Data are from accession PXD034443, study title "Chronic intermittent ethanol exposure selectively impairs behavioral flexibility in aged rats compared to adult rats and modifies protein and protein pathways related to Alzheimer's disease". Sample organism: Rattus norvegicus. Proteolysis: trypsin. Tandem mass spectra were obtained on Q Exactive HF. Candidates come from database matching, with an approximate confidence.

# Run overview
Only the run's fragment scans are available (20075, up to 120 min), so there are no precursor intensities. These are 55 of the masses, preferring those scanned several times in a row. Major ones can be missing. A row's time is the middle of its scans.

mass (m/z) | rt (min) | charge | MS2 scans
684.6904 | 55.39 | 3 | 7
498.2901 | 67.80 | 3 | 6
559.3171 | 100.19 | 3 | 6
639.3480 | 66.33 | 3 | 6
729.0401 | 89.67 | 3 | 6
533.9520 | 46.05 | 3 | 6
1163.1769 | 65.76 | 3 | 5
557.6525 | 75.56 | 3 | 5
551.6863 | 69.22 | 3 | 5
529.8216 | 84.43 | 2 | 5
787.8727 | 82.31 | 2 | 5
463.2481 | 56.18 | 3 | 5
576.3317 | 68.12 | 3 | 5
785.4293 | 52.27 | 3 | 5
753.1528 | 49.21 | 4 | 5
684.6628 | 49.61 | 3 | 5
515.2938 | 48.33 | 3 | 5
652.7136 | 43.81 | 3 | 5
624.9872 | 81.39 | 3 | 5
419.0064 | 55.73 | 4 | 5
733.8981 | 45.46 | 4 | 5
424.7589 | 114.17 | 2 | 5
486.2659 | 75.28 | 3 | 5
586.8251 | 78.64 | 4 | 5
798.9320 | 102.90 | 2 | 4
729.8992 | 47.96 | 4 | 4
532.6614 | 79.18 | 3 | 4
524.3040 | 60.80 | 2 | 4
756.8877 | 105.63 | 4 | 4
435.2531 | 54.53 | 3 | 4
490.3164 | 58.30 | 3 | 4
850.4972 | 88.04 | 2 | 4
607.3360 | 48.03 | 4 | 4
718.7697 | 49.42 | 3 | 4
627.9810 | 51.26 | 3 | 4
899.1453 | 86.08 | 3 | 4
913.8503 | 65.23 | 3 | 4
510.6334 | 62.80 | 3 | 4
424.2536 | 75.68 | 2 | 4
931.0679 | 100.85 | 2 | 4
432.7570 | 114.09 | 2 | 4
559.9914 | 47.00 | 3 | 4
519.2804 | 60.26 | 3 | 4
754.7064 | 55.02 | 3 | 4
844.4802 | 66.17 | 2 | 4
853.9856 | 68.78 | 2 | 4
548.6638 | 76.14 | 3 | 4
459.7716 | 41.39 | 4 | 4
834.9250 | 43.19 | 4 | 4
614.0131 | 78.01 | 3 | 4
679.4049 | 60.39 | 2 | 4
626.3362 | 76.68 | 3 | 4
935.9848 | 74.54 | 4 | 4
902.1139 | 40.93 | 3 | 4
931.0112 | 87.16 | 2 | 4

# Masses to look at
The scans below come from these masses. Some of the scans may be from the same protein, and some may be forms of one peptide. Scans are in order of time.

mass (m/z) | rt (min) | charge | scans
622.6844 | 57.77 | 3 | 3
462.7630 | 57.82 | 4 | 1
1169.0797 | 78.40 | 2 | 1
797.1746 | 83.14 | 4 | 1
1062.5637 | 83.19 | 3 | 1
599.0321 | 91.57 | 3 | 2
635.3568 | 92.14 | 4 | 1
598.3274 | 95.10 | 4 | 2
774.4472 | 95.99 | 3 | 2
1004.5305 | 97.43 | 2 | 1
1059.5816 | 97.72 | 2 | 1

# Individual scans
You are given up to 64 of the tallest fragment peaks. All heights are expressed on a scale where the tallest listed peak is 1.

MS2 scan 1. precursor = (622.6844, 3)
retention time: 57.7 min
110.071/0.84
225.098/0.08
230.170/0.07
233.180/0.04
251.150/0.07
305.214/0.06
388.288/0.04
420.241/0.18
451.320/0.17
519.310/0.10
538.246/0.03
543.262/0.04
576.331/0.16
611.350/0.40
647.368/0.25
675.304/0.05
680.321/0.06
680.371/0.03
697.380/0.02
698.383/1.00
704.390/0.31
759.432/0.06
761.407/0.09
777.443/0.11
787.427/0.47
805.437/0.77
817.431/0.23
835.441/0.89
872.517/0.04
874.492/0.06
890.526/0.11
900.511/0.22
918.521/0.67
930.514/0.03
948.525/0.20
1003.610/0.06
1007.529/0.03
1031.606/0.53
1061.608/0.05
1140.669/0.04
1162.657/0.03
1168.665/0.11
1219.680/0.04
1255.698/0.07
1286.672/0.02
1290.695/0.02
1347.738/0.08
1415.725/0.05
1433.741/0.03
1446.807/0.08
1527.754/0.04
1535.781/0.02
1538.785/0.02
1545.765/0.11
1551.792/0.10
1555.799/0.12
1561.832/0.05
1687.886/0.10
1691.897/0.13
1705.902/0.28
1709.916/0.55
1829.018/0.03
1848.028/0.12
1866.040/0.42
Matches:
* (+304.21)-DVGAGTLLHSC(+57.02)K(+304.21) [near certain, 99%]
Source protein: Cytosolic non-specific dipeptidase (Cndp2, Q6Q0N1)
What each peak is: y1 = 451.32 | y2 = 611.35 | y3 = 698.38 | y4 = 835.44 | y5 = 948.53 | y6 = 1061.61 | y7 = 1162.66 | y8 = 1219.68 | y10 = 1347.74 | y11 = 1446.81 | b1 = 420.24 | b2 = 519.31 | b3 = 576.33 | b4 = 647.37 | b5 = 704.39 | b6 = 805.44 | b7 = 918.52 | b8 = 1031.61 | b9 = 1168.67 | b10 = 1255.70 | b11 = 1415.73 | y3-H2O = 680.37 | y4-H2O = 817.43 | y5-H2O = 930.51 | b6-H2O = 787.43 | b7-H2O = 900.51 | a6 = 777.44 | a7 = 890.53 | a8 = 1003.61 | a9 = 1140.67 | precursor = 1866.04 | internal HS = 225.10 | internal LH = 251.15 | imm(H) = 110.07 | whole tag = 305.21

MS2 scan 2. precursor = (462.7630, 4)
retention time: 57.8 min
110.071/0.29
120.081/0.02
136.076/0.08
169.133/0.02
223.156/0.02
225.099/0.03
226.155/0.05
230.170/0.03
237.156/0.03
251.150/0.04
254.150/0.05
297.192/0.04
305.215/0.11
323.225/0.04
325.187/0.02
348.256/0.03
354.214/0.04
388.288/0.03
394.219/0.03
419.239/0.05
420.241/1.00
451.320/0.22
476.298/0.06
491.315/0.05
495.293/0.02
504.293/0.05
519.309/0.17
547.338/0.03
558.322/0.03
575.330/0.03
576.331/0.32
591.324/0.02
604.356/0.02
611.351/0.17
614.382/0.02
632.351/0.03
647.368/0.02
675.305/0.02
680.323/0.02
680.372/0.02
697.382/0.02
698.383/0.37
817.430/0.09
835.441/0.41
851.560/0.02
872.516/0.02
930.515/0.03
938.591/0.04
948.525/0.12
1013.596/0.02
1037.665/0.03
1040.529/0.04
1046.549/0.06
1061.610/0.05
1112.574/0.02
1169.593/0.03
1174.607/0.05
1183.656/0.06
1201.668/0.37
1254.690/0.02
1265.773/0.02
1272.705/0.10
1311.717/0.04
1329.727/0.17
Compared with scan 1, this peptide measures about 18.01 Da lighter. The peaks in common include scan 1's b3, b4, y1, y2, y3, y4, y5 and y6. Moved by the same mass: scan 1's b8 to 1013.60, y8 to 1201.67, y10 to 1329.73.
Matches:
* (+304.21)-DVGAGT(-18.01)LLHSC(+57.02)K(+304.21) [very likely, 90%]
Source protein: Cytosolic non-specific dipeptidase (Cndp2, Q6Q0N1)
What each peak is: y1 = 451.32 | y2 = 611.35 | y3 = 698.38 | y4 = 835.44 | y5 = 948.53 | y6 = 1061.61 | y8 = 1201.67 | y9 = 1272.71 | y10 = 1329.73 | b1 = 420.24 | b2 = 519.31 | b3 = 576.33 | b4 = 647.37 | b8 = 1013.60 | y3-H2O = 680.37 | y4-H2O = 817.43 | y5-H2O = 930.52 | y8-H2O = 1183.66 | y9-H2O = 1254.69 | y10-H2O = 1311.72 | b3-H2O = 558.32 | a2 = 491.32 | internal LH-CO = 223.16 | internal HS = 225.10 | internal LH = 251.15 | internal GT(-18.01)L = 254.15 | internal AGT(-18.01)L = 325.19 | imm(H) = 110.07 | whole tag = 305.22

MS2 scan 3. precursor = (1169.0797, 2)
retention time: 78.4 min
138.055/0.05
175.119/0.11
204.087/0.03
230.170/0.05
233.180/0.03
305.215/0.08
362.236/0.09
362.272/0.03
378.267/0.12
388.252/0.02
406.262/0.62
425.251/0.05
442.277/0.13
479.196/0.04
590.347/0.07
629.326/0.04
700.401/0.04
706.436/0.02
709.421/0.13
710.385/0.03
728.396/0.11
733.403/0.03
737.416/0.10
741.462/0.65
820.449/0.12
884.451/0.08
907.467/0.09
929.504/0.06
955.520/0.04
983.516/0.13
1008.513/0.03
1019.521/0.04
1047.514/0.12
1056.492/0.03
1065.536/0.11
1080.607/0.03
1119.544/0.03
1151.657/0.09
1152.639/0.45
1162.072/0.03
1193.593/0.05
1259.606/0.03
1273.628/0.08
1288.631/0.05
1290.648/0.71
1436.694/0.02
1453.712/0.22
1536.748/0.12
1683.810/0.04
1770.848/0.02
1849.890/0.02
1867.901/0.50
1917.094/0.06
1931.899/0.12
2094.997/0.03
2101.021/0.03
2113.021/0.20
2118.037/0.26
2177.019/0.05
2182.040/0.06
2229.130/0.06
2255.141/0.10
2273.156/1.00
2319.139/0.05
Matches:
* (+304.21)-TPSFM(+15.99)YPQGTSSSQMVLR [near certain, 99%]
Source protein: Neurofascin (Nfasc, P97685)
What each peak is: y1 = 175.12 | y6 = 733.40 | y8 = 907.47 | y9 = 1008.51 | y10 = 1065.54 | y11 = 1193.59 | y12 = 1290.65 | y13 = 1453.71 | y17 = 1931.90 | b1 = 406.26 | b3 = 590.35 | b4 = 737.42 | b5 = 884.45 | b6 = 1047.51 | y12-NH3 = 1273.63 | y13-NH3 = 1436.69 | y14-CH4SO = 1536.75 | y15-CH4SO = 1683.81 | y16-CH4SO = 1770.85 | y17-CH4SO = 1867.90 | b5-CH4SO = 820.45 | b6-CH4SO = 983.52 | a1 = 378.27 | a4 = 709.42 | a6 = 1019.52 | internal PSFM(+15.99) = 479.20 | whole tag = 305.22

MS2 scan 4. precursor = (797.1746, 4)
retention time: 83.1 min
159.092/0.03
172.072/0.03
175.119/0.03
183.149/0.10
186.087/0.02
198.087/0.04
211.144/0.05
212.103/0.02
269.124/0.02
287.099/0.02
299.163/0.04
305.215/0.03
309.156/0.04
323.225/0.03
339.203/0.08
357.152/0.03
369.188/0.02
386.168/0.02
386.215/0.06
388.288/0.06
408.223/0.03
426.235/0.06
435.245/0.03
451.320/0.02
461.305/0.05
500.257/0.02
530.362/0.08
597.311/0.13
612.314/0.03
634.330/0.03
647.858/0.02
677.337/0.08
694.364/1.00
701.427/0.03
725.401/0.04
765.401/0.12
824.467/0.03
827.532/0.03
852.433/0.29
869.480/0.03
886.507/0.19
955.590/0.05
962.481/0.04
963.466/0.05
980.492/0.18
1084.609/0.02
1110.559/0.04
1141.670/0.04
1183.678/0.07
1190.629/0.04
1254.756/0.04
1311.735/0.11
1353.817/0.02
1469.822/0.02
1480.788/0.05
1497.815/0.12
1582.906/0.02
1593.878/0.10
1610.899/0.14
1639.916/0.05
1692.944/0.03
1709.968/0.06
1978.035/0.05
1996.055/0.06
Matches:
* ANGNPK(+304.21)PTVQWLVNGDPLQSAPPNPNR [near certain, 99%]
Source protein: Neurofascin (Nfasc, P97685)
What each peak is: y1 = 175.12 | y3 = 386.22 | y4 = 500.26 | y5 = 597.31 | y5^2 = 299.16 | y6 = 694.36 | y7 = 765.40 | y8 = 852.43 | y9 = 980.49 | y11 = 1190.63 | b2 = 186.09 | b4 = 357.15 | b6 = 886.51 | b8 = 1084.61 | b9 = 1183.68 | b10 = 1311.74 | b11 = 1497.82 | b12 = 1610.90 | b13 = 1709.97 | b16 = 1996.06 | y3-NH3 = 369.19 | y6-NH3 = 677.34 | y9-H2O = 962.48 | y9-NH3 = 963.47 | b6-NH3 = 869.48 | b6-NH3^2 = 435.25 | b10-NH3^2 = 647.86 | b11-NH3 = 1480.79 | b12-NH3 = 1593.88 | b13-NH3 = 1692.94 | b16-H2O = 1978.04 | a11 = 1469.82 | a12 = 1582.91 | internal NG = 172.07 | internal PL-CO = 183.15 | internal PL = 211.14 | internal NP = 212.10 | internal GNP = 269.12 | internal NGD = 287.10 | internal PPN = 309.16 | internal PLQ = 339.20 | internal VNGD = 386.17 | internal PTVQ = 426.24 | internal PK(+304.21) = 530.36 | internal PTVQW = 612.31 | internal GNPK(+304.21) = 701.43 | internal PTVQWL = 725.40 | internal PK(+304.21)PTV = 827.53 | internal PK(+304.21)PTVQ = 955.59 | imm(W) = 159.09 | whole tag = 305.22

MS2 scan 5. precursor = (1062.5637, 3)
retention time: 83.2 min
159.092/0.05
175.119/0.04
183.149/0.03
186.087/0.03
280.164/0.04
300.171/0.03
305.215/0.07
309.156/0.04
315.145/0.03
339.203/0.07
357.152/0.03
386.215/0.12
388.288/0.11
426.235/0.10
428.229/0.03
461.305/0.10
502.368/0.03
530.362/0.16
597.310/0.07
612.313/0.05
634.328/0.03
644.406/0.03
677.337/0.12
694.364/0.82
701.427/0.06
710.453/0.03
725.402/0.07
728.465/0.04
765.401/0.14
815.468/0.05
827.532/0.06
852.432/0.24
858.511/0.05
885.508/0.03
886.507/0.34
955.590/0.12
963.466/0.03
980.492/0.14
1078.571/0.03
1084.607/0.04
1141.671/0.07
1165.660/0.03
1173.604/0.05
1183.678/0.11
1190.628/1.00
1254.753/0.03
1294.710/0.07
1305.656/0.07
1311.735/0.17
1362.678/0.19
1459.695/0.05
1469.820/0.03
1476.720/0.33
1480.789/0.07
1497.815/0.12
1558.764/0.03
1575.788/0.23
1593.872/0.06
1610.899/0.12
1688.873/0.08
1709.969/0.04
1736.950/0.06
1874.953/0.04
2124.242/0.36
The same neutral mass as scan 4, in a different charge state and at about the same time. Shared peaks include scan 4's y1, y3, y5, y6, y7, y8, y9 and y11.
Matches:
* ANGNPK(+304.21)PTVQWLVNGDPLQSAPPNPNR [near certain, 99%]
Source protein: Neurofascin (Nfasc, P97685)
What each peak is: y1 = 175.12 | y3 = 386.22 | y5 = 597.31 | y6 = 694.36 | y7 = 765.40 | y8 = 852.43 | y9 = 980.49 | y11 = 1190.63 | y12 = 1305.66 | y13 = 1362.68 | y14 = 1476.72 | y15 = 1575.79 | y16 = 1688.87 | y17 = 1874.95 | b2 = 186.09 | b4 = 357.15 | b6 = 886.51 | b8 = 1084.61 | b9 = 1183.68 | b10 = 1311.74 | b11 = 1497.82 | b12 = 1610.90 | b13 = 1709.97 | y6-NH3 = 677.34 | y9-NH3 = 963.47 | y11-NH3 = 1173.60 | y14-NH3 = 1459.70 | y15-NH3 = 1558.76 | b9-H2O = 1165.66 | b10-NH3 = 1294.71 | b11-NH3 = 1480.79 | b12-NH3 = 1593.87 | a6 = 858.51 | a11 = 1469.82 | internal WL = 300.17 | internal PPN = 309.16 | internal QW = 315.15 | internal PLQ = 339.20 | internal PTVQ = 426.24 | internal QWL = 428.23 | internal PK(+304.21)-CO = 502.37 | internal PK(+304.21) = 530.36 | internal PTVQW = 612.31 | internal NPK(+304.21) = 644.41 | internal GNPK(+304.21) = 701.43 | internal PTVQWL = 725.40 | internal PK(+304.21)PT = 728.47 | internal PK(+304.21)PTV = 827.53 | internal PK(+304.21)PTVQ = 955.59 | imm(W) = 159.09 | whole tag = 305.22

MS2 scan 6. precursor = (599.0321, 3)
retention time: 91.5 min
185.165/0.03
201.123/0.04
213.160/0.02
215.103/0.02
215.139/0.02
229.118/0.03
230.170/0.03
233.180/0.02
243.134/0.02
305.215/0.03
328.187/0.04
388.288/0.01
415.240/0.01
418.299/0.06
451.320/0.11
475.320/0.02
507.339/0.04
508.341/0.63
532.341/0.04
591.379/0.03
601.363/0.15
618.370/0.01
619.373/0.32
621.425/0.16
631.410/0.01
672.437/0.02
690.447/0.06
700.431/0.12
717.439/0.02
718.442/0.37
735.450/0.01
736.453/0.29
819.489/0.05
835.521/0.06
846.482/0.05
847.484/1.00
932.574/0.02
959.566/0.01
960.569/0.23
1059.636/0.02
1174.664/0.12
Matches:
* (+304.21)-LGGSVELVDIGK(+304.21) [near certain, 99%]
Source protein: Cytosolic non-specific dipeptidase (Cndp2, Q6Q0N1)
What each peak is: y1 = 451.32 | y2 = 508.34 | y3 = 621.43 | y4 = 736.45 | y5 = 835.52 | b1 = 418.30 | b2 = 475.32 | b3 = 532.34 | b4 = 619.37 | b5 = 718.44 | b6 = 847.48 | b7 = 960.57 | b8 = 1059.64 | b9 = 1174.66 | b4-H2O = 601.36 | b5-H2O = 700.43 | a4 = 591.38 | a5 = 690.45 | a6 = 819.49 | a7 = 932.57 | internal LV-CO = 185.17 | internal VE-CO = 201.12 | internal LV = 213.16 | internal VD = 215.10 | internal EL-CO = 215.14 | internal VE = 229.12 | internal EL = 243.13 | internal LVD = 328.19 | whole tag = 305.22

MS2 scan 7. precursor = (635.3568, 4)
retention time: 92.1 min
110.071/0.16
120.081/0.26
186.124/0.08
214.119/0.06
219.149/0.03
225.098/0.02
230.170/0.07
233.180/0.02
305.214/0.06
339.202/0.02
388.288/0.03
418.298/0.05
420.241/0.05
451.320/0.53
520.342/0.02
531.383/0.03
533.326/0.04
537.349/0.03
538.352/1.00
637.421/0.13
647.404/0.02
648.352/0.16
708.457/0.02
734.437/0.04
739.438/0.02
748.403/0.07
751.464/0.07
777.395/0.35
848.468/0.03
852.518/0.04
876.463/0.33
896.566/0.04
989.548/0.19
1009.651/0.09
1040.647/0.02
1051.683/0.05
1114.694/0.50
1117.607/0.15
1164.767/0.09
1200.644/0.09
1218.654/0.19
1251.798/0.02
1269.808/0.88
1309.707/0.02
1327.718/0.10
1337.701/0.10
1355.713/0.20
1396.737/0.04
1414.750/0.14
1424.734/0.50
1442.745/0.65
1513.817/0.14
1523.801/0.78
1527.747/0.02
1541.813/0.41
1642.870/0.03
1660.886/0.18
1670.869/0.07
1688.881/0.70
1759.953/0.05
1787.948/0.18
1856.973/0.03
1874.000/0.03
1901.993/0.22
Matches:
* (+304.21)-DLDEVLQTHSVFVNVSK(+304.21) [near certain, 99%]
Source protein: Ribosome maturation protein SBDS (Sbds, Q5RK30)
What each peak is: y1 = 451.32 | y2 = 538.35 | y3 = 637.42 | y4 = 751.46 | b1 = 420.24 | b2 = 533.33 | b3 = 648.35 | b4 = 777.40 | b5 = 876.46 | b6 = 989.55 | b7 = 1117.61 | b8 = 1218.65 | b9 = 1355.71 | b10 = 1442.75 | b11 = 1541.81 | b12 = 1688.88 | b13 = 1787.95 | b14 = 1901.99 | y2-H2O = 520.34 | y4-NH3 = 734.44 | b8-H2O = 1200.64 | b9-H2O = 1337.70 | b10-H2O = 1424.73 | b11-H2O = 1523.80 | b12-H2O = 1670.87 | a5 = 848.47 | a9 = 1327.72 | a10 = 1414.75 | a11 = 1513.82 | a12 = 1660.89 | a13 = 1759.95 | a14 = 1874.00 | internal VN-CO = 186.12 | internal VN = 214.12 | internal HS = 225.10 | imm(H) = 110.07 | imm(F) = 120.08 | whole tag = 305.21

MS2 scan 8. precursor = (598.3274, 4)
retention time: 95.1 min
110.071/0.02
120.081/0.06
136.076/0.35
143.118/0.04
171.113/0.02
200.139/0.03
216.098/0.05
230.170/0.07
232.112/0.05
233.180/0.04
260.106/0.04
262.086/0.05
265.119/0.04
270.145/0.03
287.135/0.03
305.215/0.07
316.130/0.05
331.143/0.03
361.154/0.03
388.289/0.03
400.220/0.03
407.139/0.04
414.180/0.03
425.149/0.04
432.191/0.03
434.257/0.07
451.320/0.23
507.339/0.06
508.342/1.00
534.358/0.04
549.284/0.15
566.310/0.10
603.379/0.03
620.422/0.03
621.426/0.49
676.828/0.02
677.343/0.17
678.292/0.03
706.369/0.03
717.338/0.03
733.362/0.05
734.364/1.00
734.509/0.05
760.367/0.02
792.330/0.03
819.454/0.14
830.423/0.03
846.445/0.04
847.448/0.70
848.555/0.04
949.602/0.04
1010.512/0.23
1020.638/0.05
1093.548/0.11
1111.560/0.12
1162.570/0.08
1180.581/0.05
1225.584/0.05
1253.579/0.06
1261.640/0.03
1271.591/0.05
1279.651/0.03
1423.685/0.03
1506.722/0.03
Matches:
* (+304.21)-EDQGIYTC(+57.02)VATNILGK(+304.21) [near certain, 99%]
Source protein: Neurofascin (Nfasc, P97685)
What each peak is: y1 = 451.32 | y2 = 508.34 | y3 = 621.43 | y4 = 734.51 | y5 = 848.56 | y6 = 949.60 | y7 = 1020.64 | b1 = 434.26 | b2 = 549.28 | b3 = 677.34 | b4 = 734.36 | b5 = 847.45 | b6 = 1010.51 | b7 = 1111.56 | b8 = 1271.59 | b4-NH3 = 717.34 | b5-NH3 = 830.42 | b7-H2O = 1093.55 | b8-H2O = 1253.58 | b10-H2O = 1423.69 | a4 = 706.37 | a5 = 819.45 | internal GI-CO = 143.12 | internal GI = 171.11 | internal TN = 216.10 | internal C(+57.02)V-CO = 232.11 | internal C(+57.02)V = 260.11 | internal TC(+57.02) = 262.09 | internal YT = 265.12 | internal ATN = 287.14 | internal C(+57.02)VA = 331.14 | internal TC(+57.02)V = 361.15 | internal ATNI = 400.22 | internal YTC(+57.02)-H2O = 407.14 | internal YTC(+57.02) = 425.15 | internal TC(+57.02)VA = 432.19 | imm(Y) = 136.08 | whole tag = 305.22

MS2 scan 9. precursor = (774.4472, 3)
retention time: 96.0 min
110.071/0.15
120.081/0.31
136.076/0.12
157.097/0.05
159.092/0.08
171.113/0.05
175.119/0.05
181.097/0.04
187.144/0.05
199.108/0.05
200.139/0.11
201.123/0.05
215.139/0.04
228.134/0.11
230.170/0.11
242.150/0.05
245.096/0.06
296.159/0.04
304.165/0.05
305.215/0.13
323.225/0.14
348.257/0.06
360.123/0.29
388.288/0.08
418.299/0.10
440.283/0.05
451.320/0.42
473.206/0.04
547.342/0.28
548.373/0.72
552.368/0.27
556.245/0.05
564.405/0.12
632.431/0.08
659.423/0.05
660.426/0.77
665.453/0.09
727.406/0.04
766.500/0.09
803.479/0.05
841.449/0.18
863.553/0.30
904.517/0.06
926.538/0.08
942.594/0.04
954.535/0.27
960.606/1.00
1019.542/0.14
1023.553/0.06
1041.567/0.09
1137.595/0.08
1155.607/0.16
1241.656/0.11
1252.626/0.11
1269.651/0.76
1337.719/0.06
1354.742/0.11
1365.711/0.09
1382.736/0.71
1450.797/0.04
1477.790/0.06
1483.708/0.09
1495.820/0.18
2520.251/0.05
Matches:
* (+304.21)-IEIPM(+15.99)DLTQPPTITK(+304.21) [very likely, 90%]
* (+304.21)-IEIP(+15.99)MDLTQPPTITK(+304.21) [long shot, 5%]
The site of the modification is ambiguous.
Source protein: a variant or close relative of Neurofascin (Nfasc, P97685)
What each peak is (first sequence): y1 = 451.32 | y2 = 552.37 | y3 = 665.45 | y4 = 766.50 | y5 = 863.55 | y6 = 960.61 | b1 = 418.30 | b2 = 547.34 | b3 = 660.43 | b5 = 904.52 | b6 = 1019.54 | y6-H2O = 942.59 | a3 = 632.43 | internal PPT = 296.16 | internal PM(+15.99)D = 360.12 | internal IPM(+15.99)D = 473.21 | whole tag = 305.22

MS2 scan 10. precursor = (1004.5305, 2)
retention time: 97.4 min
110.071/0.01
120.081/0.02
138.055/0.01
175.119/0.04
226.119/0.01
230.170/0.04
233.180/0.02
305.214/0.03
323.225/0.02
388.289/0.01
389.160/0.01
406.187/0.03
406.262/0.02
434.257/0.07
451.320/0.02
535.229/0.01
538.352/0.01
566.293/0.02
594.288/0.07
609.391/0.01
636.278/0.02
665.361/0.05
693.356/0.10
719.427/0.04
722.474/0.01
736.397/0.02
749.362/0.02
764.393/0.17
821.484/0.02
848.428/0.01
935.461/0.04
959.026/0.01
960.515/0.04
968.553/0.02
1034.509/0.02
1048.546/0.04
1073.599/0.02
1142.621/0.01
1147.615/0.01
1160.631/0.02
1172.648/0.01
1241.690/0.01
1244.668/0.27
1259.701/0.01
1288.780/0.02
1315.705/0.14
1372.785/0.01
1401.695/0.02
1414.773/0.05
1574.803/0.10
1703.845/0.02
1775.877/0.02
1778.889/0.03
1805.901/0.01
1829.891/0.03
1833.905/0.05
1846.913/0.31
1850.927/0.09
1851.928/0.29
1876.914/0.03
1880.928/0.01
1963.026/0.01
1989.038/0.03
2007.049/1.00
Matches:
* (+304.21)-EC(+57.02)VAPVLSVLTEC(+57.02)AR [near certain, 99%]
Source protein: Chaperone Ric-8A (Ric8a, Q80ZG1)
What each peak is: y1 = 175.12 | y3 = 406.19 | y4 = 535.23 | y5 = 636.28 | y6 = 749.36 | y7 = 848.43 | y8 = 935.46 | y9 = 1048.55 | y10 = 1147.62 | y11 = 1244.67 | y12 = 1315.71 | y13 = 1414.77 | y14 = 1574.80 | b1 = 434.26 | b2 = 594.29 | b3 = 693.36 | b4 = 764.39 | b6 = 960.52 | b7 = 1073.60 | b8 = 1160.63 | b9 = 1259.70 | b10 = 1372.79 | y3-NH3 = 389.16 | b8-H2O = 1142.62 | b9-H2O = 1241.69 | a1 = 406.26 | a2 = 566.29 | a3 = 665.36 | a4 = 736.40 | whole tag = 305.21

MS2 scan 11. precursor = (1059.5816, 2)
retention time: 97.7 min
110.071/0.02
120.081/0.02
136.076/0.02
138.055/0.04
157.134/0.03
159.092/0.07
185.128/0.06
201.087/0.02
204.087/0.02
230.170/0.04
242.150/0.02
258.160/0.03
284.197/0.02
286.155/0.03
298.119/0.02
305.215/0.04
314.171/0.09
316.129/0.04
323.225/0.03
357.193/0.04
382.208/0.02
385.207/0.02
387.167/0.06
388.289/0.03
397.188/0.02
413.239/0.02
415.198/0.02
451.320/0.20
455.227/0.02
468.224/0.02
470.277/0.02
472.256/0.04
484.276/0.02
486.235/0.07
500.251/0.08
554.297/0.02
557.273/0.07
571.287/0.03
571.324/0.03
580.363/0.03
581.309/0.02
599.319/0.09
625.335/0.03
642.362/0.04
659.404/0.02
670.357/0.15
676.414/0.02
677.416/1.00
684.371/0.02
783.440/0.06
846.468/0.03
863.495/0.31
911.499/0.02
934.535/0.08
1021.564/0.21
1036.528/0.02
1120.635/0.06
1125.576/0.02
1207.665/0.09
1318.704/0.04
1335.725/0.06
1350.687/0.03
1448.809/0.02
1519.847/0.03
Matches:
* LAEWVAIQSVSAWPEK(+304.21) [near certain, 99%]
Source protein: Cytosolic non-specific dipeptidase (Cndp2, Q6Q0N1)
What each peak is: y1 = 451.32 | y2 = 580.36 | y3 = 677.42 | y4 = 863.50 | y5 = 934.54 | y6 = 1021.56 | y7 = 1120.64 | y8 = 1207.67 | y9 = 1335.73 | y10 = 1448.81 | y11 = 1519.85 | b2 = 185.13 | b3 = 314.17 | b4 = 500.25 | b5 = 599.32 | b6 = 670.36 | b7 = 783.44 | b8 = 911.50 | y3-H2O = 659.40 | y4-NH3 = 846.47 | y9-NH3 = 1318.70 | b5-H2O = 581.31 | a2 = 157.13 | a4 = 472.26 | a5 = 571.32 | a6 = 642.36 | internal AE = 201.09 | internal IQ = 242.15 | internal WV-CO = 258.16 | internal VAI = 284.20 | internal WV = 286.16 | internal EW-H2O = 298.12 | internal EW = 316.13 | internal WVA = 357.19 | internal AEW = 387.17 | internal EWV-H2O = 397.19 | internal EWV = 415.20 | internal WVAI = 470.28 | internal AEWV = 486.24 | imm(W) = 159.09 | whole tag = 305.22

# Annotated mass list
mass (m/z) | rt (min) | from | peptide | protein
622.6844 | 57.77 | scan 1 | (+304.21)-DVGAGTLLHSC(+57.02)K(+304.21) | Cndp2
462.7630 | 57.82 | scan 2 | (+304.21)-DVGAGT(-18.01)LLHSC(+57.02)K(+304.21) | Cndp2
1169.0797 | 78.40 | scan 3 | (+304.21)-TPSFM(+15.99)YPQGTSSSQMVLR | Nfasc
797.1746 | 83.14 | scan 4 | ANGNPK(+304.21)PTVQWLVNGDPLQSAPPNPNR | Nfasc
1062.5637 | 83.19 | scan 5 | ANGNPK(+304.21)PTVQWLVNGDPLQSAPPNPNR | Nfasc
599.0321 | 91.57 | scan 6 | (+304.21)-LGGSVELVDIGK(+304.21) | Cndp2
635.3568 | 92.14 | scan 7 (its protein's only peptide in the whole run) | (+304.21)-DLDEVLQTHSVFVNVSK(+304.21) | Sbds (rests on one peptide)
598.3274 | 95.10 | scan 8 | (+304.21)-EDQGIYTC(+57.02)VATNILGK(+304.21) | Nfasc
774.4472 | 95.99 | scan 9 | (+304.21)-IEIPM(+15.99)DLTQPPTITK(+304.21) (site uncertain) | a variant or close relative of Nfasc
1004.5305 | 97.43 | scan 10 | (+304.21)-EC(+57.02)VAPVLSVLTEC(+57.02)AR | Ric8a
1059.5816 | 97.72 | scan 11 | LAEWVAIQSVSAWPEK(+304.21) | Cndp2

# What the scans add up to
- Scans 1, 2, 6 and 11: 3 peptides of Cytosolic non-specific dipeptidase (Cndp2, Q6Q0N1). These scans cover residues 22-37, 55-66 and 290-301 of its 475 residues.
- Scans 3, 4, 5, 8 and 9: 4 peptides of Neurofascin (Nfasc, P97685) or of its close relatives.